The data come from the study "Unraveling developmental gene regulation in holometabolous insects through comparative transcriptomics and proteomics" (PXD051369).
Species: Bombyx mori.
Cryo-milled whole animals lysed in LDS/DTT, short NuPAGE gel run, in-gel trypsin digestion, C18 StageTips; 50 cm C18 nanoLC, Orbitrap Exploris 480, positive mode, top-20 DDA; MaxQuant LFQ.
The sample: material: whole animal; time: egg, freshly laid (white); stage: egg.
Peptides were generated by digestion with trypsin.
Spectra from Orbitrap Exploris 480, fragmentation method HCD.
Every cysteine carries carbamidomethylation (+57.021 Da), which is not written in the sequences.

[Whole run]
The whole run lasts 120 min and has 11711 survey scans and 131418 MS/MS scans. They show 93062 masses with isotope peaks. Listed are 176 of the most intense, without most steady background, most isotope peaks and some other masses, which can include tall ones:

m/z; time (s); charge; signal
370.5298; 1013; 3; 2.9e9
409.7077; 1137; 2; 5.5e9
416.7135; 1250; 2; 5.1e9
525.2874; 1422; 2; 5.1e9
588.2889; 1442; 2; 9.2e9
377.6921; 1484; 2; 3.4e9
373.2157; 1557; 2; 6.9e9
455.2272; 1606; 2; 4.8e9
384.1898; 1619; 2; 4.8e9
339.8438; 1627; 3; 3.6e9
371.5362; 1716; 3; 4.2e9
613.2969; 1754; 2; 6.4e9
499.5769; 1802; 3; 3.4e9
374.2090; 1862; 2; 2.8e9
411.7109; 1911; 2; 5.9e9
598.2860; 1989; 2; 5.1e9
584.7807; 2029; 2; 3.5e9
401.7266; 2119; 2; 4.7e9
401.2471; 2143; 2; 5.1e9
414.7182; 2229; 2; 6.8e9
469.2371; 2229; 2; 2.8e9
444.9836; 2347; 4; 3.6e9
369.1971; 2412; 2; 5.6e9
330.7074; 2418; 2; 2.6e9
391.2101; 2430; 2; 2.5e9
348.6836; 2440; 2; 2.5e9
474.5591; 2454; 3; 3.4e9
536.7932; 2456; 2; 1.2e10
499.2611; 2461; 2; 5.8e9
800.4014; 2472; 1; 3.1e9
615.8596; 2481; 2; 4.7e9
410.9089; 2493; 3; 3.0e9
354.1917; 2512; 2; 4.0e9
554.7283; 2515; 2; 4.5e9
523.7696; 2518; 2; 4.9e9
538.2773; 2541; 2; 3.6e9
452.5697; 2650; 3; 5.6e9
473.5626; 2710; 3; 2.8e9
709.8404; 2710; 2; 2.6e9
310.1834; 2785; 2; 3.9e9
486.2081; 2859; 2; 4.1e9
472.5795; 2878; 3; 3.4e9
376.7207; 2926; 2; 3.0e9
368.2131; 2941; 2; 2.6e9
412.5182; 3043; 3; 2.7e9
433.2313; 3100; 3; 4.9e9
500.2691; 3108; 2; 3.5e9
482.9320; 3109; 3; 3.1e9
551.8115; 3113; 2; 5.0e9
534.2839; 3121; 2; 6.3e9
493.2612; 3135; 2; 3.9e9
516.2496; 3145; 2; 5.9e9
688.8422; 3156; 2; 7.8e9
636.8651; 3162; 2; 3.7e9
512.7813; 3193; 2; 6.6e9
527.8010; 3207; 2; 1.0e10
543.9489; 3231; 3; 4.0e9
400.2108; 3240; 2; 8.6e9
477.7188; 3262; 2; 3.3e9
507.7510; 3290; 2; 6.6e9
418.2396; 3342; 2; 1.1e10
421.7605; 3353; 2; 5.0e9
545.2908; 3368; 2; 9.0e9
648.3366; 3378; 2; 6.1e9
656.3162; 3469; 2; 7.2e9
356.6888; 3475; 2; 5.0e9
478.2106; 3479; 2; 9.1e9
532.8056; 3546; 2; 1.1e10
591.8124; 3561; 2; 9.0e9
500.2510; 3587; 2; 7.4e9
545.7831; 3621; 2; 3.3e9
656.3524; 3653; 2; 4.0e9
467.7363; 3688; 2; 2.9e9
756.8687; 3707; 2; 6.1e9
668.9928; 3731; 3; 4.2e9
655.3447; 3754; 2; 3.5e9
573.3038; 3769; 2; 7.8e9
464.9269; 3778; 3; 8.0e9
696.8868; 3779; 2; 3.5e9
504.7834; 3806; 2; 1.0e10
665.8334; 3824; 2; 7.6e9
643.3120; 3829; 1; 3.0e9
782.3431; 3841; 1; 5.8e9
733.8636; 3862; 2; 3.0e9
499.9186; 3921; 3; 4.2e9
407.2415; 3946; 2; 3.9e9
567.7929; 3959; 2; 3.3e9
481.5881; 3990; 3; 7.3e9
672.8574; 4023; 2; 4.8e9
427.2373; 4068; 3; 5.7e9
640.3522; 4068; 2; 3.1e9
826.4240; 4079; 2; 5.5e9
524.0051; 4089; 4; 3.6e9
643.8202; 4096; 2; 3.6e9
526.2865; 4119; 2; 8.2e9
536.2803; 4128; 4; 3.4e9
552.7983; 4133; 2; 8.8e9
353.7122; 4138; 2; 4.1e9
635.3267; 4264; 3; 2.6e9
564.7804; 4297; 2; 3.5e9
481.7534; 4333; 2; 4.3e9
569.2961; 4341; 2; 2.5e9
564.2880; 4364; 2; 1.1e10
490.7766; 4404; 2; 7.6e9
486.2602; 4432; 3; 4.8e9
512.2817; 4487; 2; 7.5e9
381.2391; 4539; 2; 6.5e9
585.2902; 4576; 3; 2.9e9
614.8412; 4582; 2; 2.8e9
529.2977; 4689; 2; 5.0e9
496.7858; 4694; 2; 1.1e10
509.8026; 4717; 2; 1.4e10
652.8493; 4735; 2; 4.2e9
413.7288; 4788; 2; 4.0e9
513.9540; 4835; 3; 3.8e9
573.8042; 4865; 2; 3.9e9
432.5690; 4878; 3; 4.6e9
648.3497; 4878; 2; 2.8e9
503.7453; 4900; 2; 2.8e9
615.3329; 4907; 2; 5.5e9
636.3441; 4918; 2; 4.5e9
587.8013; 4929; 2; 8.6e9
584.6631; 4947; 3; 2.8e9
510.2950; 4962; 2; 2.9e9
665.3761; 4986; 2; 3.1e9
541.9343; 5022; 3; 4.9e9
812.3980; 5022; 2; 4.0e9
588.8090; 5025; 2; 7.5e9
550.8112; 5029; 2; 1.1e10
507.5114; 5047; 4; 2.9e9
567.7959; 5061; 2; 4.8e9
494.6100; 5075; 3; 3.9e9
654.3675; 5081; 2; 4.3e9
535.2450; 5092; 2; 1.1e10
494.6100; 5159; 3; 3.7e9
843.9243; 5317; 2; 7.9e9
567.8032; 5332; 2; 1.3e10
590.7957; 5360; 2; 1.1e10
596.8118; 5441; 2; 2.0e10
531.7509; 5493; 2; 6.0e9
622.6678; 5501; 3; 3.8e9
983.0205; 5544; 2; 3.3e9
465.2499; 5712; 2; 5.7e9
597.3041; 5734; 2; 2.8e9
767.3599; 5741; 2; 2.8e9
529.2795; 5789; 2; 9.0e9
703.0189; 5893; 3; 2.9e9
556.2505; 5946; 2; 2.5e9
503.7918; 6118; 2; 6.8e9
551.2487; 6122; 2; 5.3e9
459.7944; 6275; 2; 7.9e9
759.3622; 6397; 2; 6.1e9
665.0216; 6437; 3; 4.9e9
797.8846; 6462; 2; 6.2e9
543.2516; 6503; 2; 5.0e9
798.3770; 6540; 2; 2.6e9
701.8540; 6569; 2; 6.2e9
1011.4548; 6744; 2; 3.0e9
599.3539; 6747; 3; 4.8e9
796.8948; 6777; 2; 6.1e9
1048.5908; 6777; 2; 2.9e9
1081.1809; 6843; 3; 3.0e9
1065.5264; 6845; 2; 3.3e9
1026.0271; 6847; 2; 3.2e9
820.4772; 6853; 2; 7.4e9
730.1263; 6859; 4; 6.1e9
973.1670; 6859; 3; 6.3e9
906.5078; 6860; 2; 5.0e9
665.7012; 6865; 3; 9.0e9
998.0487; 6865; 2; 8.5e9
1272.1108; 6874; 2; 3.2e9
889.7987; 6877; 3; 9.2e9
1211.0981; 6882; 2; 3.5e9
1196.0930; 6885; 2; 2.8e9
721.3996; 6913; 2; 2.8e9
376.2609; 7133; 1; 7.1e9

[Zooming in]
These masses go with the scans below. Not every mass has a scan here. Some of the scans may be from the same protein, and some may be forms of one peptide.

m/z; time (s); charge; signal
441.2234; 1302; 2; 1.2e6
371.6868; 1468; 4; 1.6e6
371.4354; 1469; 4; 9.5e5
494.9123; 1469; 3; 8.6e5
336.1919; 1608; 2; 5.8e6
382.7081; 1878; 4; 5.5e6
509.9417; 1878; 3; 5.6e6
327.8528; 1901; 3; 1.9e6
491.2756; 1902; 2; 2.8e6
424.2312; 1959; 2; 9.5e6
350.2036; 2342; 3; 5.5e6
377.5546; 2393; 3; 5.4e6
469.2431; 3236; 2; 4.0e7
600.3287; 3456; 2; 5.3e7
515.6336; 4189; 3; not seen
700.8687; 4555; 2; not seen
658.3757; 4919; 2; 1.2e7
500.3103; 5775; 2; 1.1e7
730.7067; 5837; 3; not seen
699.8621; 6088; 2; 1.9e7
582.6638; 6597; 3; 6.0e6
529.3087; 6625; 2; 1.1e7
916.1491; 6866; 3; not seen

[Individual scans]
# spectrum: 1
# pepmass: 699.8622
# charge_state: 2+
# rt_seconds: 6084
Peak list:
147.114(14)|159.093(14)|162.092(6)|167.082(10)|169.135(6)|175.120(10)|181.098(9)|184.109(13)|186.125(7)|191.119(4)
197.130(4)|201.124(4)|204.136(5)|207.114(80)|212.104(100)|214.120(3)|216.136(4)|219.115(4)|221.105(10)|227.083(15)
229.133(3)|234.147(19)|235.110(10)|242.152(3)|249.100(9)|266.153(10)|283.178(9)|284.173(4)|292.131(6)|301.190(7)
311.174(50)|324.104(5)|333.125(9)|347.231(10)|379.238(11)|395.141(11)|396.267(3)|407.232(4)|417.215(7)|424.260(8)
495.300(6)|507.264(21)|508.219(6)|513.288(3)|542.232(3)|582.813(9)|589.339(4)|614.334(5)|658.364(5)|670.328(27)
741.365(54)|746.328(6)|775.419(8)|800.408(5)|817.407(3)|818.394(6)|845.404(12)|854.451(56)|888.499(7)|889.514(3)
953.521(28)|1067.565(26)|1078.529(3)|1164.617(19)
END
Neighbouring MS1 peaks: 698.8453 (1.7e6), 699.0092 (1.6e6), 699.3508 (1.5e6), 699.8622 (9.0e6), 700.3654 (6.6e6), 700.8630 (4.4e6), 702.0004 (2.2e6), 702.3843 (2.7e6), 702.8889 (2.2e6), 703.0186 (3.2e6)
ID: SFPNVLAYCISK
Probability: 99%
Protein: Short-chain dehydrogenease/reductase 2 (692845, Q2F651)
Identified fragments:
y1+: 147.114
int PN-CO: 184.109
int NV-CO: 186.125
int IS: 201.124
a2+: 207.114
int PN: 212.104
int NV: 214.120
y2-H2O+: 216.136
y2+: 234.147
b2+: 235.110
int PNV: 311.174
int YC: 324.104
y3+: 347.231
int AYC: 395.141
int PNVL: 424.260
int PNVLA: 495.300
y4+: 507.264
y10++: 582.813
b6+: 658.364
y5+: 670.328
y6+: 741.365
y7+: 854.451
y8+: 953.521
y9+: 1067.565
y10+: 1164.617

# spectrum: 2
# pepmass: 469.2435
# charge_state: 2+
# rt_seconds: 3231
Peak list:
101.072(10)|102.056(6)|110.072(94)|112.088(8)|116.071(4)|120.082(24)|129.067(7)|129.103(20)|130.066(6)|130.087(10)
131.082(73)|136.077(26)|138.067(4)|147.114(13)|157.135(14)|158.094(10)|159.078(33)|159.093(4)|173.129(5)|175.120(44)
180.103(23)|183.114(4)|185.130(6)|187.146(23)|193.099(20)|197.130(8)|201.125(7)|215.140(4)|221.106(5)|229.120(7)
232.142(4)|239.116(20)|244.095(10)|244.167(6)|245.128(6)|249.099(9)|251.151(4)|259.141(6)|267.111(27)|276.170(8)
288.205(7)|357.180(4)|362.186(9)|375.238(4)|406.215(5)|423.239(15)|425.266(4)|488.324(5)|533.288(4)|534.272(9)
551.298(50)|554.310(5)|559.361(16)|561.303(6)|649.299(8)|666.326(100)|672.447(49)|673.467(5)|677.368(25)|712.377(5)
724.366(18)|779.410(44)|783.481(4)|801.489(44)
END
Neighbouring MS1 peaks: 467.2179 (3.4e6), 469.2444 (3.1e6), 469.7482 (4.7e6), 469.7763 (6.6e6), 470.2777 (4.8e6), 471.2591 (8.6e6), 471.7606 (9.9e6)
ID: SAIDQFTR
Probability: 99%
Protein: Short-chain dehydrogenease/reductase 2 (692845, Q2F651)
Identified fragments:
Imm-Q: 101.072
Imm-R-NH3: 112.088
Imm-F: 120.082
a2+: 131.082
int AI-CO: 157.135
y1-NH3+: 158.094
b2+: 159.078
y1+: 175.120
int AI: 185.130
int ID-CO: 201.125
int ID: 229.120
int DQ: 244.095
a3+: 244.167
y2-NH3+: 259.141
y2+: 276.170
int IDQ: 357.180
y3-NH3+: 406.215
y3+: 423.239
y4-H2O+: 533.288
y4-NH3+: 534.272
y4+: 551.298
y5-NH3+: 649.299
y5+: 666.326
y6+: 779.410

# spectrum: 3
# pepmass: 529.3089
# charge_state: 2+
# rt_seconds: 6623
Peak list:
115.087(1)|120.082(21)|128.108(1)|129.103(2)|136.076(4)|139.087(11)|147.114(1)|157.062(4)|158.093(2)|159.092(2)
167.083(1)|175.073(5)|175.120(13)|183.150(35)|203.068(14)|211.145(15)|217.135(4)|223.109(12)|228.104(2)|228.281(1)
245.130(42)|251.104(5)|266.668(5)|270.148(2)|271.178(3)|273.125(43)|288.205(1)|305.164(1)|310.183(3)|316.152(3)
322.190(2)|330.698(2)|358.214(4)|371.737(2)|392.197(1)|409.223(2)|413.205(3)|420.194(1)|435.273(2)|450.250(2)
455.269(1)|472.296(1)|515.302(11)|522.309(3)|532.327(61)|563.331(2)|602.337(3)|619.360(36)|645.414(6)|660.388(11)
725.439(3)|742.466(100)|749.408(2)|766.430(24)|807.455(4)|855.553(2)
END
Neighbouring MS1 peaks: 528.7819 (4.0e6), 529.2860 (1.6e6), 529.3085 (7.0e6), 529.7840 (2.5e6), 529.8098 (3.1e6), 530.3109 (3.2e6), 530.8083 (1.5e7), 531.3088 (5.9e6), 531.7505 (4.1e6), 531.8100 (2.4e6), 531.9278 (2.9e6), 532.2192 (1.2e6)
ID: SDIPIPFLR
Probability: 99%
Protein: Importin subunit alpha (732872, Q1HQC3)
Identified fragments:
Imm-F: 120.082
y1-NH3+: 158.093
a2+: 175.073
y1+: 175.120
int IP-CO: 183.150
b2+: 203.068
int IP: 211.145
int PF-CO: 217.135
int PF: 245.130
y4++: 266.668
y2-NH3+: 271.178
y2+: 288.205
b3+: 316.152
int IPF: 358.214
y6++: 371.737
b4+: 413.205
y3+: 435.273
int PIPF: 455.269
y4-NH3+: 515.302
y4+: 532.327
y5+: 645.414
y6-NH3+: 725.439
y6+: 742.466
y7+: 855.553

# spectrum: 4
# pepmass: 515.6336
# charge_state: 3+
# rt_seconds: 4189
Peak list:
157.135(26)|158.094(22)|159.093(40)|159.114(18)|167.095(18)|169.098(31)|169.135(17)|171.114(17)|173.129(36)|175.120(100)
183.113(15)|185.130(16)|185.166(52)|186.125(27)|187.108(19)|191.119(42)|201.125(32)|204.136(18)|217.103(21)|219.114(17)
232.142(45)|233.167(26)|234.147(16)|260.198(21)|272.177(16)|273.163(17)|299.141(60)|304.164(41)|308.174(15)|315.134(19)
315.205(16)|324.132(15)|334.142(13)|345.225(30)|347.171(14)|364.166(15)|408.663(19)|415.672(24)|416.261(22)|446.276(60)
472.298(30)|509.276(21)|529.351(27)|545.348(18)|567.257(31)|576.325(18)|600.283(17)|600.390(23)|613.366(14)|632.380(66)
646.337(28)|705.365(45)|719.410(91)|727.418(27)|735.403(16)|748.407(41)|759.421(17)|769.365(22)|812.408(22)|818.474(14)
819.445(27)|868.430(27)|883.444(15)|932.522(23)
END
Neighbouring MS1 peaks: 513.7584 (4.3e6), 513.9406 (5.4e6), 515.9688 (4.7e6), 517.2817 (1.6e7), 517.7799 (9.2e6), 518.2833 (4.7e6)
ID: TKGNIVNVSSVTGLR
Probability: 99%
Protein: Short-chain dehydrogenease/reductase 2 (692845, Q2F651)
Identified fragments:
y1-NH3+: 158.094
y1+: 175.120
y6-NH3++: 308.174
y3+: 345.225
y4+: 446.276
y5+: 545.348
b6+: 613.366
y6+: 632.380
y7+: 719.410
b7+: 727.418
y8+: 818.474
y9+: 932.522

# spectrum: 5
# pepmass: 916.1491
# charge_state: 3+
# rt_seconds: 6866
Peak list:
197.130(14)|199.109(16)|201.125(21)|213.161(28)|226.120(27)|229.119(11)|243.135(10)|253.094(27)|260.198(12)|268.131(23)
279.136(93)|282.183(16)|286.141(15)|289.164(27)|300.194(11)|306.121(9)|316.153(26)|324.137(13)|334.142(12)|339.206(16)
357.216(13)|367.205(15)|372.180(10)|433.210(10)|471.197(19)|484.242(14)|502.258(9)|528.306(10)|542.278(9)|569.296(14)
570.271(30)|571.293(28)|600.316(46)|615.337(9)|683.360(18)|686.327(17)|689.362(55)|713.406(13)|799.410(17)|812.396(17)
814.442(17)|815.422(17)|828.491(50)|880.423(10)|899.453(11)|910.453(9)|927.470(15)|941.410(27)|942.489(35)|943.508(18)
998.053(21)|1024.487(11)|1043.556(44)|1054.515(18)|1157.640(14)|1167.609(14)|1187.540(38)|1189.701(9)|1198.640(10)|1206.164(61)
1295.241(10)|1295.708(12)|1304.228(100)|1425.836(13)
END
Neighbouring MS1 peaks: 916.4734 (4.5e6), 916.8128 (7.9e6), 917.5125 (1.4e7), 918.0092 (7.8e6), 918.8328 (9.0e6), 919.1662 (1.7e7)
ID: EVSSVIVFLASDAASNITGATLPVDGGR
Probability: 90%
Protein: Short-chain dehydrogenease/reductase 2 (692845, Q2F651)
Identified fragments:
a2+: 201.125
b2+: 229.119
int SVI-H2O: 282.183
y3+: 289.164
int SVI: 300.194
b3+: 316.153
b5-H2O+: 484.242
b5+: 502.258
y6+: 600.316
b6+: 615.337
y7+: 713.406
y17-NH3++: 799.410
y8+: 814.442
y10+: 942.489
y20++: 943.508
y11+: 1043.556

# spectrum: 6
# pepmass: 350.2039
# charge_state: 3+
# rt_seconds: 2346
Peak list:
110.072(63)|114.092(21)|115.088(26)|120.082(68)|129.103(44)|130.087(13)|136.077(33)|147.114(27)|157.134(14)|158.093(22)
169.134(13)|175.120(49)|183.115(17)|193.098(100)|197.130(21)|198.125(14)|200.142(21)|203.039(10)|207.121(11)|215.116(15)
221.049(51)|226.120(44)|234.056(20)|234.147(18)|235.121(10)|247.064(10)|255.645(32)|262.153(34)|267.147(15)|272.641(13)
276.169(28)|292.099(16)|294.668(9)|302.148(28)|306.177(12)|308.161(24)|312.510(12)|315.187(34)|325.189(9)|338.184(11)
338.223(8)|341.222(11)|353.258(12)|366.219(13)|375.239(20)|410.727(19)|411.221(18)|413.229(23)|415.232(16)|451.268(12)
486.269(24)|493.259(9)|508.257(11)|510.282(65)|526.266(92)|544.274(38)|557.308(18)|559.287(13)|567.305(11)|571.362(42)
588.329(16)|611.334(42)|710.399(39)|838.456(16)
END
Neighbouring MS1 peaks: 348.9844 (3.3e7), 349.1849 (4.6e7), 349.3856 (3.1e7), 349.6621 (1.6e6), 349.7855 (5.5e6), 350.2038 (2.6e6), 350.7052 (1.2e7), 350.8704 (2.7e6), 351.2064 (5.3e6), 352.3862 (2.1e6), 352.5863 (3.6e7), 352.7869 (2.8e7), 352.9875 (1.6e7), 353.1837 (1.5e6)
ID: LPQVTPHTR
Probability: 99%
Protein: AAA+ ATPase domain-containing protein (A0A8R2DKH8)
Identified fragments:
Imm-H: 110.072
y1-NH3+: 158.093
y1+: 175.120
y3++: 207.121
y4++: 255.645
y2+: 276.169
y8+++: 312.510
int PQV: 325.189
y7-H2O++: 410.727
y7-NH3++: 411.221
y3+: 413.229
y4-NH3+: 493.259
y4+: 510.282
y5+: 611.334
y6+: 710.399
y7+: 838.456

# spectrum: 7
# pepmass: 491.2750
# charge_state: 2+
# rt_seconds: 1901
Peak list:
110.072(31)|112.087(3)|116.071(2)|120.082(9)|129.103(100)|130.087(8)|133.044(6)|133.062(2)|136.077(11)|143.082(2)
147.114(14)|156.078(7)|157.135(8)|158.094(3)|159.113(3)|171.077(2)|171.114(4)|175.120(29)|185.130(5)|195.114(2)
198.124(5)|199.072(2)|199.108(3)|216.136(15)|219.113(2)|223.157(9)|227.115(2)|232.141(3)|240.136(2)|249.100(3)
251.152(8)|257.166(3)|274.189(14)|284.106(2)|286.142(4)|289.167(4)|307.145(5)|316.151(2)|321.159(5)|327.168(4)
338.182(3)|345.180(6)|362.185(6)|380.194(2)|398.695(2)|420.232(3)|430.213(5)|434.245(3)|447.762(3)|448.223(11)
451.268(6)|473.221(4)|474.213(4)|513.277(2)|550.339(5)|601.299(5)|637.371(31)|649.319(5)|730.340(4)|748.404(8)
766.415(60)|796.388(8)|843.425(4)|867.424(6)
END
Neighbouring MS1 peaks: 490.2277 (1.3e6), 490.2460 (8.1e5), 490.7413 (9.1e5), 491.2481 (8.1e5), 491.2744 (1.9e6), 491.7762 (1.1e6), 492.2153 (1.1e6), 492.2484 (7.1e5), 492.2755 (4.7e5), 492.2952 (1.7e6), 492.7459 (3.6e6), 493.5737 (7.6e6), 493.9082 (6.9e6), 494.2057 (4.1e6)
ID: SKESVLYR
Probability: 99%
Protein: AAA+ ATPase domain-containing protein (A0A8R2DKH8)
Identified fragments:
Imm-R-NH3: 112.087
Imm-Y: 136.077
y1-NH3+: 158.094
y1+: 175.120
b2-H2O+: 198.124
b2-NH3+: 199.108
b2+: 216.136
int ESV: 316.151
y2-NH3+: 321.159
b3-H2O+: 327.168
y2+: 338.182
b3+: 345.180
y3-NH3+: 434.245
y7++: 447.762
y3+: 451.268
y4+: 550.339
y5+: 637.371
y6-H2O+: 748.404
y6+: 766.415

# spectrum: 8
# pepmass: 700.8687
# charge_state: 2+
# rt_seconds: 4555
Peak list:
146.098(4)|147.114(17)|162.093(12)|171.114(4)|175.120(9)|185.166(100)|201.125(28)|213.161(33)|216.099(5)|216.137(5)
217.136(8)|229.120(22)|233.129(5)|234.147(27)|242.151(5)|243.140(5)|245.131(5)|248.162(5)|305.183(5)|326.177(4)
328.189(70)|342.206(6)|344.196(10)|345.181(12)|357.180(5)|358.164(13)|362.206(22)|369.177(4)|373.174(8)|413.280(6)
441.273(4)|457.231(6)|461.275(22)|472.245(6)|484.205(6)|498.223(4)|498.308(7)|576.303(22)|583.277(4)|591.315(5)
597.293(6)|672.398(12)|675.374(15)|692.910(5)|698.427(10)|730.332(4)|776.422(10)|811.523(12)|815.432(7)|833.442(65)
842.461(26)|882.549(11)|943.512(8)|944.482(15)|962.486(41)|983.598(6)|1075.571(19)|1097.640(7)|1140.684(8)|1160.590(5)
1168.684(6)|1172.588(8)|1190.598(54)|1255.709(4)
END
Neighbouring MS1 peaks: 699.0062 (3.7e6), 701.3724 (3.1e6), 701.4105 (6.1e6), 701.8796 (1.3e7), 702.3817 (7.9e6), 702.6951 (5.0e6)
ID: LGDTATPLSPCLR
Probability: 80%
Protein: protein-serine/threonine phosphatase (101741975, A0A8R2ANU5), if the peptide is right
Identified fragments:
b2+: 171.114
y1+: 175.120
b4-H2O+: 369.177
y7+: 842.461
y8+: 943.512

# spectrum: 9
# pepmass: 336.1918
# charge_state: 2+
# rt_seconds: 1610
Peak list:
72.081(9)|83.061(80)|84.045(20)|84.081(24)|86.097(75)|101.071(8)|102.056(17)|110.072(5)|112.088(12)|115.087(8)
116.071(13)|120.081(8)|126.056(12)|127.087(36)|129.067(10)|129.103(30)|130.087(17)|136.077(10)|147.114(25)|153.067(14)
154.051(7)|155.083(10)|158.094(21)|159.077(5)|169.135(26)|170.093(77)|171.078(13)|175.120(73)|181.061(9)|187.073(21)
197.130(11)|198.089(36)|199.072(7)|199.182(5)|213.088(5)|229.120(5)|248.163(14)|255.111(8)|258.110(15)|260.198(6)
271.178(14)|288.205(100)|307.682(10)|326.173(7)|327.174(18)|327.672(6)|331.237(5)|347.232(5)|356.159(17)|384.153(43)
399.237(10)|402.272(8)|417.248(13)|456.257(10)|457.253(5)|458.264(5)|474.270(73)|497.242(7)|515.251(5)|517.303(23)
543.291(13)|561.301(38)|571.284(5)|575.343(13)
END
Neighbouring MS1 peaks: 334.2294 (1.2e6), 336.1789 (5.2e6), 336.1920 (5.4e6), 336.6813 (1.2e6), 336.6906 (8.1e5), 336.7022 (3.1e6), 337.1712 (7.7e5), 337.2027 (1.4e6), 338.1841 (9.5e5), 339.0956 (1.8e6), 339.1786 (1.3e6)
ID: GPDAALK
Probability: 99%
Protein: AAA+ ATPase domain-containing protein (A0A8R2DKH8)
Identified fragments:
Imm-K-NH3: 84.081
Imm-L/I: 86.097
a2+: 127.087
y1-H2O+: 129.103
y1-NH3+: 130.087
y1+: 147.114
b2+: 155.083
y2+: 260.198
y6++: 307.682
y3+: 331.237
y4+: 402.272
y5+: 517.303

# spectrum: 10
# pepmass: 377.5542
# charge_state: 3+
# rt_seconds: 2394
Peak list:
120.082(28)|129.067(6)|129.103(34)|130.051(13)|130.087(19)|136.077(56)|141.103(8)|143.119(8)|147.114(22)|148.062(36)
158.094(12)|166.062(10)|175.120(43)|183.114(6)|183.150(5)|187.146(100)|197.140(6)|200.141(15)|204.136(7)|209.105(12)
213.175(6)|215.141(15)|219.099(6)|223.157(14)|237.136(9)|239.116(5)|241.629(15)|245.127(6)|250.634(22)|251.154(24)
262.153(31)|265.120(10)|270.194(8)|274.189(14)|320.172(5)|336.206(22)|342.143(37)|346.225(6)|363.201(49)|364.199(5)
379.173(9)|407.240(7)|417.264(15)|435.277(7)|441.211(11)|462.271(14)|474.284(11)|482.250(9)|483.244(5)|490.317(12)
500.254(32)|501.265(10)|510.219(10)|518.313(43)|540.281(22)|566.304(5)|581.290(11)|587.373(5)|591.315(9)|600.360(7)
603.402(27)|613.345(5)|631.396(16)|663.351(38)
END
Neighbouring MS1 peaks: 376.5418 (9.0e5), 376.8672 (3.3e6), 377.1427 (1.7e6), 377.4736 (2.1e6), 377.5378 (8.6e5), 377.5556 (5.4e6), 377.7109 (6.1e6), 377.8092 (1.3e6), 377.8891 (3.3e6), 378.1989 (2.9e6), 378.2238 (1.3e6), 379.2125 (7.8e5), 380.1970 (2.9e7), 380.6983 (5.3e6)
ID: RIFTIHTSR
Probability: 99%
Protein: AAA+ ATPase domain-containing protein (A0A8R2DKH8)
Identified fragments:
Imm-F: 120.082
y1-NH3+: 158.094
y1+: 175.120
y4-H2O++: 241.629
y2-NH3+: 245.127
y4++: 250.634
y2+: 262.153
b2+: 270.194
y3+: 363.201
b3+: 417.264
y4-H2O+: 482.250
a4+: 490.317
b4+: 518.313
a5+: 603.402
y5+: 613.345
b5+: 631.396

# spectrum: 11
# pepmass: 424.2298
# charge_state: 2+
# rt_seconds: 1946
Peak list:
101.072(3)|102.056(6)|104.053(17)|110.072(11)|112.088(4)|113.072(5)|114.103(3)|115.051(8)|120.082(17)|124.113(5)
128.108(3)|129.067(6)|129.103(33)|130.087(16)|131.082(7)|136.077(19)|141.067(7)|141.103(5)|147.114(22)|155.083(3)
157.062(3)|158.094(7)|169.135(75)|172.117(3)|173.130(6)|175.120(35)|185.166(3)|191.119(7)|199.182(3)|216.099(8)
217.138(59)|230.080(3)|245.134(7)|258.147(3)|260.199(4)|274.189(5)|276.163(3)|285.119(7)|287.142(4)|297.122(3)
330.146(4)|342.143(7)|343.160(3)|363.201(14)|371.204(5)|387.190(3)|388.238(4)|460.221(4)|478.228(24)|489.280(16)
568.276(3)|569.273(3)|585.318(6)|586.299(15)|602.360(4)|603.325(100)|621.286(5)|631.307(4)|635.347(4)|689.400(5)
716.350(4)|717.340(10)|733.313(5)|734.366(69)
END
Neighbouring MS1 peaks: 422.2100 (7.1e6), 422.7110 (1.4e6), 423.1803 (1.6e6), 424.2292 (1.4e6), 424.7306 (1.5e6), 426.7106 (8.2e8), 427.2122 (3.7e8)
ID: IMNTNVR
Probability: 60%
Lower-ranked matches: LMNTNVR (35%)
I/L variants: identical fragment masses.
Protein: Short-chain dehydrogenease/reductase 2 (692845, Q2F651)
Identified fragments, assuming the first:
Imm-M: 104.053
Imm-R-NH3: 112.088
y1-NH3+: 158.094
y1+: 175.120
int NT: 216.099
a2+: 217.138
b2+: 245.134
y2+: 274.189
y3-NH3+: 371.204
b4+: 460.221
y4+: 489.280
y5-H2O+: 585.318
y5-NH3+: 586.299
y5+: 603.325
y6-H2O+: 716.350
y6-NH3+: 717.340
y6+: 734.366

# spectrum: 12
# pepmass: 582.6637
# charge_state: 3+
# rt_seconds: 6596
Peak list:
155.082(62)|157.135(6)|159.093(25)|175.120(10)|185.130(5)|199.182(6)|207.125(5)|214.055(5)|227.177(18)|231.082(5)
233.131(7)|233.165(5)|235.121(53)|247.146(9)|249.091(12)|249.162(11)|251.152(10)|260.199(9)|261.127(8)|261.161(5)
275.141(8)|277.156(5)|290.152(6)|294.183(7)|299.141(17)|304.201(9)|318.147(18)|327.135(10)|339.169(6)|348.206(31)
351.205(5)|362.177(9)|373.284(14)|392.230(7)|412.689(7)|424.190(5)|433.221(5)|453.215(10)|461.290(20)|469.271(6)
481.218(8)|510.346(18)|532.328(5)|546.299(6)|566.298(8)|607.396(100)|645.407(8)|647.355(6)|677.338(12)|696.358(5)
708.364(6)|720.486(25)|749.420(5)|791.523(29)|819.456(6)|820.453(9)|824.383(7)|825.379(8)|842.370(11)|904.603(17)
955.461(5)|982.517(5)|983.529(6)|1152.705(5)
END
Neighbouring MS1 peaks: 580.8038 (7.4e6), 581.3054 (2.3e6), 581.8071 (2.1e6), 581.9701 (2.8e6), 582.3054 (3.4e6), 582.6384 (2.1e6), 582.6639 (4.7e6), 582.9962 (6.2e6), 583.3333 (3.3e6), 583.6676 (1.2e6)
ID: GPYYLTM[Oxidation]LAIPHLIK
Probability: 99%
Protein: Short-chain dehydrogenease/reductase 2 (692845, Q2F651)
Identified fragments:
b2+: 155.082
int LA-CO: 157.135
int LA: 185.130
int LI-CO: 199.182
int PH-CO: 207.125
int LI: 227.177
int TM[Oxidation]-H2O: 231.082
int PY-CO: 233.131
int PH: 235.121
int TM[Oxidation]: 249.091
int YL-CO: 249.162
int HL: 251.152
y2+: 260.199
int PY: 261.127
int YL: 277.156
a3+: 290.152
int YY-CO: 299.141
y5++: 304.201
b3+: 318.147
int YY: 327.135
int IPH: 348.206
int LTM[Oxidation]: 362.177
y3+: 373.284
int PYY: 424.190
a4+: 453.215
int IPHL: 461.290
b4+: 481.218
y4+: 510.346
y5+: 607.396
b6-H2O+: 677.338
y6+: 720.486
y7+: 791.523
b7+: 842.370
y8+: 904.603
b8+: 955.461

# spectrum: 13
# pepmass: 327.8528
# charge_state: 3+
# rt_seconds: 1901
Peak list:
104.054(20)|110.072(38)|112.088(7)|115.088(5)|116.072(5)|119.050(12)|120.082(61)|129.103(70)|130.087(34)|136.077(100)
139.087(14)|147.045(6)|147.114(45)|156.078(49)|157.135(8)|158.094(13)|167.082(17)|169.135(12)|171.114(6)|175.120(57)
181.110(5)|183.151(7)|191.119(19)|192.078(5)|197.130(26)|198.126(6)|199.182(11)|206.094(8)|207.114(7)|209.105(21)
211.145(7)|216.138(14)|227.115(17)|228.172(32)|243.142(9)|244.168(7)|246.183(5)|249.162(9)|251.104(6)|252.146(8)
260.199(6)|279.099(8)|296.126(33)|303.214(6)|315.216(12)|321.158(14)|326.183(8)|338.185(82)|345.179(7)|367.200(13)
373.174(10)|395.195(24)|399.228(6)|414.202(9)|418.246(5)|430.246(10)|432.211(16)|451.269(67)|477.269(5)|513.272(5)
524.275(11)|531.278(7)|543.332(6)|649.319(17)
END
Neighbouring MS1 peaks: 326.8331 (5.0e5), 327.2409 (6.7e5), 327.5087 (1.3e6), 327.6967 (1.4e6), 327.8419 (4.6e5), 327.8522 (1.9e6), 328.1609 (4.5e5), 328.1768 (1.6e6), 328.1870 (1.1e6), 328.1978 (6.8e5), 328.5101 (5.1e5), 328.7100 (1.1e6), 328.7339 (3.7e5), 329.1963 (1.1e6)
Same neutral mass as scan 7, in a different charge state and at about the same time. Recurring here: that scan's b2+, b3+, y1+, y2+ and y3+.
ID: SKESVLYR
Probability: 99%
Protein: AAA+ ATPase domain-containing protein (A0A8R2DKH8)
Identified fragments:
Imm-R-NH3: 112.088
Imm-Y: 136.077
y1-NH3+: 158.094
y1+: 175.120
b2-H2O+: 198.126
b2+: 216.138
y2-NH3+: 321.158
y2+: 338.185
b3+: 345.179
b4-H2O+: 414.202
b4+: 432.211
y3+: 451.269
b5-H2O+: 513.272
b5+: 531.278

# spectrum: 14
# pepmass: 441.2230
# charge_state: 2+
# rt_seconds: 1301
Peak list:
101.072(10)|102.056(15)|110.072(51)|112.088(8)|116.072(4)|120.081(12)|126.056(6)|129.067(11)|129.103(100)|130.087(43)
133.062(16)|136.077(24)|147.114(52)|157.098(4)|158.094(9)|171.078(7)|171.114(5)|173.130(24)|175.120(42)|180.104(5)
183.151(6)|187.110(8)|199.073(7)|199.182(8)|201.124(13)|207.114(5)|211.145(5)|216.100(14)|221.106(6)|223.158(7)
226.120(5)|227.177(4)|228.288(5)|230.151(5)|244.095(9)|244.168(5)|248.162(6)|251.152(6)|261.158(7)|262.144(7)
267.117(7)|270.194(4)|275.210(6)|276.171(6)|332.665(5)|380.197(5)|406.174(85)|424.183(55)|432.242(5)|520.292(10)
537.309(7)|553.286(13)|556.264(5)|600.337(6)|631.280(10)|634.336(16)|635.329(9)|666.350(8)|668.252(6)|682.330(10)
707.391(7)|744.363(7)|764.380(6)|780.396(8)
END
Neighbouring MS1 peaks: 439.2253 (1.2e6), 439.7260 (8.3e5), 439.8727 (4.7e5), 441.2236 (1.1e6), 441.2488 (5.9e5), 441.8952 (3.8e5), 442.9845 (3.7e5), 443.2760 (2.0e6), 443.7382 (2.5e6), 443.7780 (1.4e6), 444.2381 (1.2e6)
ID: TNEDFKK
Probability: 99%
Protein: AAA+ ATPase domain-containing protein (A0A8R2DKH8)
Identified fragments:
Imm-E: 102.056
Imm-F: 120.081
y1-H2O+: 129.103
y1-NH3+: 130.087
y1+: 147.114
b2-NH3+: 199.073
b2+: 216.100
y2+: 275.210
y4+: 537.309
y5+: 666.350
y6+: 780.396

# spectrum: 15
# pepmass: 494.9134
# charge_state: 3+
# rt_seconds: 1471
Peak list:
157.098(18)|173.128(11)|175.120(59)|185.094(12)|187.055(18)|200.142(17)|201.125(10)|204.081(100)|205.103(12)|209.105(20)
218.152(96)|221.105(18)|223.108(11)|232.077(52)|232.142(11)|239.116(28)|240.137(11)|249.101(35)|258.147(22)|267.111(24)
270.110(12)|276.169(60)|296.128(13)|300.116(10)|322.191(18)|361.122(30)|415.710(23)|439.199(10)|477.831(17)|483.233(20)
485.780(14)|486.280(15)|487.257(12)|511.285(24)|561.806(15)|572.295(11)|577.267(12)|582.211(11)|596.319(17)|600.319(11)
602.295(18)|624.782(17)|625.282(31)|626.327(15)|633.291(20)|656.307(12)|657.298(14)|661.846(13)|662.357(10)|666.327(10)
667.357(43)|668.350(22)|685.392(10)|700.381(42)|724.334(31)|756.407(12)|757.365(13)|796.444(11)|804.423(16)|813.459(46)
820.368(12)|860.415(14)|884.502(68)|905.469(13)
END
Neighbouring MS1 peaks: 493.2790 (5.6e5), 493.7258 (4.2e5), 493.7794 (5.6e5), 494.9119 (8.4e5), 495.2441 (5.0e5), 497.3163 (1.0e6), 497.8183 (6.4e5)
ID: CAETHALGRPGDAK
Probability: 99%
Protein: Short-chain dehydrogenease/reductase 2 (692845, Q2F651)
Identified fragments:
y2-H2O+: 200.142
y2-NH3+: 201.125
a2+: 204.081
int HA: 209.105
y2+: 218.152
int TH-H2O: 221.105
b2+: 232.077
int TH: 239.116
int PGD: 270.110
b5++: 300.116
int HAL: 322.191
b3+: 361.122
int AETH: 439.199
y5+: 487.257
y10++: 511.285
y11++: 561.806
b12-NH3++: 624.782
y12++: 626.327
b12++: 633.291
y13++: 661.846
y7+: 700.381
y8-NH3+: 796.444
y8+: 813.459
y9+: 884.502

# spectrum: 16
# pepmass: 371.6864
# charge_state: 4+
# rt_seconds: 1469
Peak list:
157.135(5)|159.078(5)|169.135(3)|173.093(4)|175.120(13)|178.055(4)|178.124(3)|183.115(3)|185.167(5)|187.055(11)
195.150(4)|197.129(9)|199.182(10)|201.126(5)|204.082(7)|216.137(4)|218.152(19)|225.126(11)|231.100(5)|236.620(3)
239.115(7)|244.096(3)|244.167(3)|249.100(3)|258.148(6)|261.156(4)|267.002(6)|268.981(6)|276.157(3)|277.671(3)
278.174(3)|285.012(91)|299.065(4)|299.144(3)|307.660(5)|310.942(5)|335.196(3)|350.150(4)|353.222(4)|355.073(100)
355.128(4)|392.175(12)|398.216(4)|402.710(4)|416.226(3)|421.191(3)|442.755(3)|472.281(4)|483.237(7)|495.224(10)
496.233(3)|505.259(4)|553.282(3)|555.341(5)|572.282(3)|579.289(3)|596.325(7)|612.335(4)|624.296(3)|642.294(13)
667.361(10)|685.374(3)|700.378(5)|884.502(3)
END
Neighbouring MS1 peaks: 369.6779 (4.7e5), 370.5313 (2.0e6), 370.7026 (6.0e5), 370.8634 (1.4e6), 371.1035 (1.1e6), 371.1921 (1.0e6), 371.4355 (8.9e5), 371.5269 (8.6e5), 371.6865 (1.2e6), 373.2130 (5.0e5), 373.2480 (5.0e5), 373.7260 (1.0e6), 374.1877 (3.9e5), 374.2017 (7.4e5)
ID: CAETHALGRPGDAK selected as M+1
Probability: 30%
Protein: Short-chain dehydrogenease/reductase 2 (692845, Q2F651), if the peptide is right
Identified fragments:
y2-NH3+: 201.126
a2+: 204.082
y2+: 218.152
b7++: 392.175
y9++: 442.755
y7+: 700.378
y9+: 884.502

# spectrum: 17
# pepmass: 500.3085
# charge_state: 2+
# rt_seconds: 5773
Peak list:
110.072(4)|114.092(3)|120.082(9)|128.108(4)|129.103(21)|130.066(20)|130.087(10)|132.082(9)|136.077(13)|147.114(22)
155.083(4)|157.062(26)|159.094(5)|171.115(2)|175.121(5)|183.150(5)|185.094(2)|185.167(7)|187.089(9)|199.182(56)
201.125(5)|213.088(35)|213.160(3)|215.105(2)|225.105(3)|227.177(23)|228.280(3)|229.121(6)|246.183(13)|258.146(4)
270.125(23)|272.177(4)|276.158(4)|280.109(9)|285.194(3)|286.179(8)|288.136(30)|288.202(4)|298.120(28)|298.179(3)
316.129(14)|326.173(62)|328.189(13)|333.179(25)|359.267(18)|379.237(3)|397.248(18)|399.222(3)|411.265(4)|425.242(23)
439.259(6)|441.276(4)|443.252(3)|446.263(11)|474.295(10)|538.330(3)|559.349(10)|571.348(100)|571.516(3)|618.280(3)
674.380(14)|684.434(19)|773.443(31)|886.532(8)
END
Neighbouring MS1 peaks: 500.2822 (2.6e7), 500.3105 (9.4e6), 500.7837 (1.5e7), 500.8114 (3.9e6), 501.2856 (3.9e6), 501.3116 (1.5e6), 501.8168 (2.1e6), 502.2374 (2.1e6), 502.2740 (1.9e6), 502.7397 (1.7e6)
ID: LLVDLIGEK
Probability: 99%
Protein: ribonucleoside-diphosphate reductase (BmRNRS, H9JVE7)
Identified fragments:
y1-H2O+: 129.103
y1-NH3+: 130.087
y1+: 147.114
a2+: 199.182
b2+: 227.177
y2-H2O+: 258.146
y2+: 276.158
int LVD: 328.189
y3+: 333.179
b4+: 441.276
y4+: 446.263
y5+: 559.349
y6+: 674.380
y7+: 773.443
y8+: 886.532

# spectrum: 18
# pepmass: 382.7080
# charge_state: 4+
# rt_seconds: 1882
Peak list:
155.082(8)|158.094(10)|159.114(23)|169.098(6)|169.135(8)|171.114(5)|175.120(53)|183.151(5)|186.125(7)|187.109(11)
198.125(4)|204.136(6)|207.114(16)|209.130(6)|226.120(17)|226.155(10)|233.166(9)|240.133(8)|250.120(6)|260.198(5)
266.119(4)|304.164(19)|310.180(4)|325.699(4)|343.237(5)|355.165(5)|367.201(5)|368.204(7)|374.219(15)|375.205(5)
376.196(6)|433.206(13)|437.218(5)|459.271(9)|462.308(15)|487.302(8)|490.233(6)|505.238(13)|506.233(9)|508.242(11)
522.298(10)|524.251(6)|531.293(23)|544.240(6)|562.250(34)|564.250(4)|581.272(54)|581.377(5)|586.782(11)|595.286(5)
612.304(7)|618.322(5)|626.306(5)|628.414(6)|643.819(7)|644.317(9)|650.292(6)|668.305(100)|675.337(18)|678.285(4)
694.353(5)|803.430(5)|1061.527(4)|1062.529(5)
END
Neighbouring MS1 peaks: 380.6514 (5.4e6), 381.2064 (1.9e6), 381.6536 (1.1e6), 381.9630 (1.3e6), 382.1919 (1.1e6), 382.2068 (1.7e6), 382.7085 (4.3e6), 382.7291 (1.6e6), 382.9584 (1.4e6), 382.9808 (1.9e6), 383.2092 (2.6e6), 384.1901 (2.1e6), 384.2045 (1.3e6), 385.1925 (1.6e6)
ID: LKPQEEKIEEER
Probability: 99%
Protein: AAA+ ATPase domain-containing protein (A0A8R2DKH8)
Identified fragments:
y1-NH3+: 158.094
y1+: 175.120
y2+: 304.164
int PQE: 355.165
y3+: 433.206
y4-H2O+: 544.240
y4+: 562.250
y9-NH3++: 586.782
y9++: 595.286
int PQEEK: 612.304
y10++: 643.819
y10++ isotope: 644.317
y5+: 675.337
y6+: 803.430
y8+: 1061.527
y8+ isotope: 1062.529

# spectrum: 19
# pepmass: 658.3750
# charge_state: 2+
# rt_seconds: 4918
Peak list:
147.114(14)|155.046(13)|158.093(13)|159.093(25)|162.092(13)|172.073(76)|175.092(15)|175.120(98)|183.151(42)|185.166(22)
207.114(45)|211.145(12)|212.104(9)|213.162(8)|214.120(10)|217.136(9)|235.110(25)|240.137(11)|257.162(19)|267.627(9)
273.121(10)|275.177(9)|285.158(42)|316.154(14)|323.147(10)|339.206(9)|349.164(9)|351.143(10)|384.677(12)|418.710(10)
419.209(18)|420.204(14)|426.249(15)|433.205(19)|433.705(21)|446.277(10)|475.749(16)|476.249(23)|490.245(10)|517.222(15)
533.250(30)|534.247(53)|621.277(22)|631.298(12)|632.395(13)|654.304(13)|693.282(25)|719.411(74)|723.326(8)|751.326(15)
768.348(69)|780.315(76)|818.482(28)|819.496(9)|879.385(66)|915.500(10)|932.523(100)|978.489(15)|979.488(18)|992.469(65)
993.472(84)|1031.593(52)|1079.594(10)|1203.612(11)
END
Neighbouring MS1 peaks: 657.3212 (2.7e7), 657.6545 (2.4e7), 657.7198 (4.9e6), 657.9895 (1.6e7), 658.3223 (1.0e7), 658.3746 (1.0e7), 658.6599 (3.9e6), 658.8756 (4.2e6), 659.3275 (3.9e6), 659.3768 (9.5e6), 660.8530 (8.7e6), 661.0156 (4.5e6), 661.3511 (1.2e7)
Relative to scan 4, this peptide measures about 229.14 Da lighter. The peaks in common include that scan's y1+, y4+, y7+, y8+ and y9+.
ID: GNIVNVSSVTGLR
Probability: 99%
Protein: Short-chain dehydrogenease/reductase 2 (692845, Q2F651)
Identified fragments:
b2-NH3+: 155.046
y1-NH3+: 158.093
b2+: 172.073
y1+: 175.120
a3+: 257.162
b3+: 285.158
y4+: 446.277
y7+: 719.411
y8+: 818.482
y9-NH3+: 915.500
y9+: 932.523
y10+: 1031.593
Probable co-eluting peptide: FSPNHANPIIVSCGWDR, charge 3, m/z 657.32; its peaks: b2+ 235.110, y4+ 533.250, b6+ 654.304, y5+ 693.282, b7+ 768.348, y6+ 780.315, y7+ 879.385, b9+ 978.489, y8+ 992.469

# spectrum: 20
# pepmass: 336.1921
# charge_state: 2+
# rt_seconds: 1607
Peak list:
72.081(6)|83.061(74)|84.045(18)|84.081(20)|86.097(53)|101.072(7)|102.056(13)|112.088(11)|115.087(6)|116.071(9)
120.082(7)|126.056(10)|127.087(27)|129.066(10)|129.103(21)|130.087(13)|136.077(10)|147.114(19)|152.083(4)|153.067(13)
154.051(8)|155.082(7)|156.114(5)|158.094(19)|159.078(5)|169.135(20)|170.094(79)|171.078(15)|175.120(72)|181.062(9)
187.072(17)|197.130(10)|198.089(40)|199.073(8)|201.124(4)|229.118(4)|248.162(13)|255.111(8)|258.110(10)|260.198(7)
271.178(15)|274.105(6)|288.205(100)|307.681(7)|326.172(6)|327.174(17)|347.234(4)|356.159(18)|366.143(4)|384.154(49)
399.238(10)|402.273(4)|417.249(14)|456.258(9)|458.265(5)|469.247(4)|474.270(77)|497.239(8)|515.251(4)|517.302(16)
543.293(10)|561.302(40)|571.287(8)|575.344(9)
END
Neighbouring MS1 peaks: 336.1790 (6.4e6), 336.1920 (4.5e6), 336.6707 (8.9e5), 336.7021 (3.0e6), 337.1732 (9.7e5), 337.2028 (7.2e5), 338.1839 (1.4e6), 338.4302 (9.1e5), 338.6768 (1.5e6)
Same precursor as scan 9 and at about the same time. Shared peaks include that scan's b2+, y1+, y2+, y4+, y5+ and y6++.
ID: GPDAALK
Probability: 90%
Protein: AAA+ ATPase domain-containing protein (A0A8R2DKH8)
Identified fragments:
Imm-K-NH3: 84.081
Imm-L/I: 86.097
a2+: 127.087
y1-H2O+: 129.103
y1-NH3+: 130.087
y1+: 147.114
b2+: 155.082
y2+: 260.198
y6++: 307.681
y4+: 402.273
y5+: 517.302

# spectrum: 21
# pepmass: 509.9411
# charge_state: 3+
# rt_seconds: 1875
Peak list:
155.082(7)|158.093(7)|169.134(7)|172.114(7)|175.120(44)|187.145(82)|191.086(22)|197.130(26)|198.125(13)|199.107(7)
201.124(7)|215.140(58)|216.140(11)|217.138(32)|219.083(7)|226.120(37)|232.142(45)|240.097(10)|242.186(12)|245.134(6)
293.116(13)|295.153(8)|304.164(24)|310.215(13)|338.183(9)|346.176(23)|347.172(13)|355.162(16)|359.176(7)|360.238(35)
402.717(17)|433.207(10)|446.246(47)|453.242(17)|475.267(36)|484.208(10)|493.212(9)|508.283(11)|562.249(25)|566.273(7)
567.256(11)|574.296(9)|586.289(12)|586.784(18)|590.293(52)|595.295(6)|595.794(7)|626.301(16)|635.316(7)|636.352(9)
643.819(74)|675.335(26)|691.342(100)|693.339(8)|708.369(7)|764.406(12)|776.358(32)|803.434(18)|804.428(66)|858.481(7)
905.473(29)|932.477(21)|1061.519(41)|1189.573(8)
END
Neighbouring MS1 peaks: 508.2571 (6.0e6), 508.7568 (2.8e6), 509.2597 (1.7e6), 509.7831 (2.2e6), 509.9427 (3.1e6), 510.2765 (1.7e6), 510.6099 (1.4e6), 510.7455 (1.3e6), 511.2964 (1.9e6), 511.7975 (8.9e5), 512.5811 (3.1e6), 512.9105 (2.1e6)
Same neutral mass as scan 18, at another charge and at about the same time. Shared peaks include that scan's y2+, y3+, y4+, y5+, y6+, y8+, y9++ and y10++.
ID: LKPQEEKIEEER
Probability: 99%
Protein: AAA+ ATPase domain-containing protein (A0A8R2DKH8)
Identified fragments:
y1-NH3+: 158.093
y1+: 175.120
b2+: 242.186
y2+: 304.164
int PQE: 355.162
y3+: 433.207
int PQEE: 484.208
y4+: 562.249
y9-H2O++: 586.289
y9-NH3++: 586.784
y9++: 595.295
y9++ isotope: 595.794
y10++: 643.819
y5+: 675.335
b6-NH3+: 708.369
parent++: 764.406
y6+: 803.434
y7+: 932.477
y8+: 1061.519
y9+: 1189.573

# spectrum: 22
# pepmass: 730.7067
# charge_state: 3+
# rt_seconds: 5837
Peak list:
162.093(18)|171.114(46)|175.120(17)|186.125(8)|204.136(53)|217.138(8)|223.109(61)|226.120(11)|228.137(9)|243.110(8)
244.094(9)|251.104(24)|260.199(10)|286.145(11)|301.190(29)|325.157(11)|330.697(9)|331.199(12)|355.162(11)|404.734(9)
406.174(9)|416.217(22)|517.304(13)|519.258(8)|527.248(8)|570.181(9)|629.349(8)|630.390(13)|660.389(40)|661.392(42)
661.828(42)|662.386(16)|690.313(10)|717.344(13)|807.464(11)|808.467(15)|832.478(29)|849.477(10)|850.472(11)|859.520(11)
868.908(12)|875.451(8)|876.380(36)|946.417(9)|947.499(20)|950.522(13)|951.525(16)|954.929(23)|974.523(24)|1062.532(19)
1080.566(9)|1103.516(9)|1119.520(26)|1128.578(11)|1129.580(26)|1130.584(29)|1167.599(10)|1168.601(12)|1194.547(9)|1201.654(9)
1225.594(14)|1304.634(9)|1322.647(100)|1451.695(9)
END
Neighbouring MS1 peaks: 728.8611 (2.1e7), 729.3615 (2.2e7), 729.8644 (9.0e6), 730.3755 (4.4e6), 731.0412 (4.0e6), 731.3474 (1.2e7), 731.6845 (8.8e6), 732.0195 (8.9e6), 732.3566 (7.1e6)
ID: APQETYADIGGLDTQIQEIK
Probability: 90%
Protein: AAA+ ATPase domain-containing protein (A0A8R2DKH8)
Identified fragments:
y2+: 260.199
y4+: 517.304
b5+: 527.248
y5+: 630.390
b6+: 690.313
b8+: 876.380
y17++: 947.499
y8+: 974.523
b11+: 1103.516
y11+: 1201.654

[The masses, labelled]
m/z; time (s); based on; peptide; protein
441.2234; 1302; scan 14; TNEDFKK; AAA+ ATPase domain-containing protein (A0A8R2DKH8)
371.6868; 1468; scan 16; CAETHALGRPGDAK selected as M+1 (only a guess); Short-chain dehydrogenease/reductase 2 (Q2F651), if the peptide is right
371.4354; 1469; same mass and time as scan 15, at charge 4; CAETHALGRPGDAK; Short-chain dehydrogenease/reductase 2 (Q2F651)
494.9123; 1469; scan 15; CAETHALGRPGDAK; Short-chain dehydrogenease/reductase 2 (Q2F651)
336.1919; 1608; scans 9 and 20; GPDAALK; AAA+ ATPase domain-containing protein (A0A8R2DKH8)
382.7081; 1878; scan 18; LKPQEEKIEEER; AAA+ ATPase domain-containing protein (A0A8R2DKH8)
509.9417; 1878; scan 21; LKPQEEKIEEER; AAA+ ATPase domain-containing protein (A0A8R2DKH8)
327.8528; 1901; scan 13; SKESVLYR; AAA+ ATPase domain-containing protein (A0A8R2DKH8)
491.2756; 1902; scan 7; SKESVLYR; AAA+ ATPase domain-containing protein (A0A8R2DKH8)
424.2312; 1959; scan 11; IMNTNVR (I or L uncertain); Short-chain dehydrogenease/reductase 2 (Q2F651)
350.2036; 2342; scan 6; LPQVTPHTR; AAA+ ATPase domain-containing protein (A0A8R2DKH8)
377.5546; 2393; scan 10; RIFTIHTSR; AAA+ ATPase domain-containing protein (A0A8R2DKH8)
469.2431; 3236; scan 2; SAIDQFTR; Short-chain dehydrogenease/reductase 2 (Q2F651)
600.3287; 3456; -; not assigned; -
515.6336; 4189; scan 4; TKGNIVNVSSVTGLR; Short-chain dehydrogenease/reductase 2 (Q2F651)
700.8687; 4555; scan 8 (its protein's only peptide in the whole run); LGDTATPLSPCLR (uncertain); protein-serine/threonine phosphatase (A0A8R2ANU5), if the peptide is right (rests on one peptide)
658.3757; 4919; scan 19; GNIVNVSSVTGLR; Short-chain dehydrogenease/reductase 2 (Q2F651)
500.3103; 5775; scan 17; LLVDLIGEK; BmRNRS
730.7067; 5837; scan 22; APQETYADIGGLDTQIQEIK; AAA+ ATPase domain-containing protein (A0A8R2DKH8)
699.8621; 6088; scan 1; SFPNVLAYCISK; Short-chain dehydrogenease/reductase 2 (Q2F651)
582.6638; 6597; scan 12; GPYYLTM[Oxidation]LAIPHLIK; Short-chain dehydrogenease/reductase 2 (Q2F651)
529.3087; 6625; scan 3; SDIPIPFLR; Importin subunit alpha (Q1HQC3)
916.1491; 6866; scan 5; EVSSVIVFLASDAASNITGATLPVDGGR; Short-chain dehydrogenease/reductase 2 (Q2F651)

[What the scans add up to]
- Scans 1, 2, 4, 5, 11, 12, 15 and 19: 8 peptides of Short-chain dehydrogenease/reductase 2 (692845, Q2F651). These scans cover residues 111-167 and 212-253 of its 259 residues. Scan 16 may belong here too.
- Scans 6, 7, 9, 10, 13, 14, 18, 20, 21 and 22: 7 peptides of AAA+ ATPase domain-containing protein (A0A8R2DKH8). These scans cover residues 39-54, 82-93, 176-195, 360-368 and 412-426 of its 437 residues.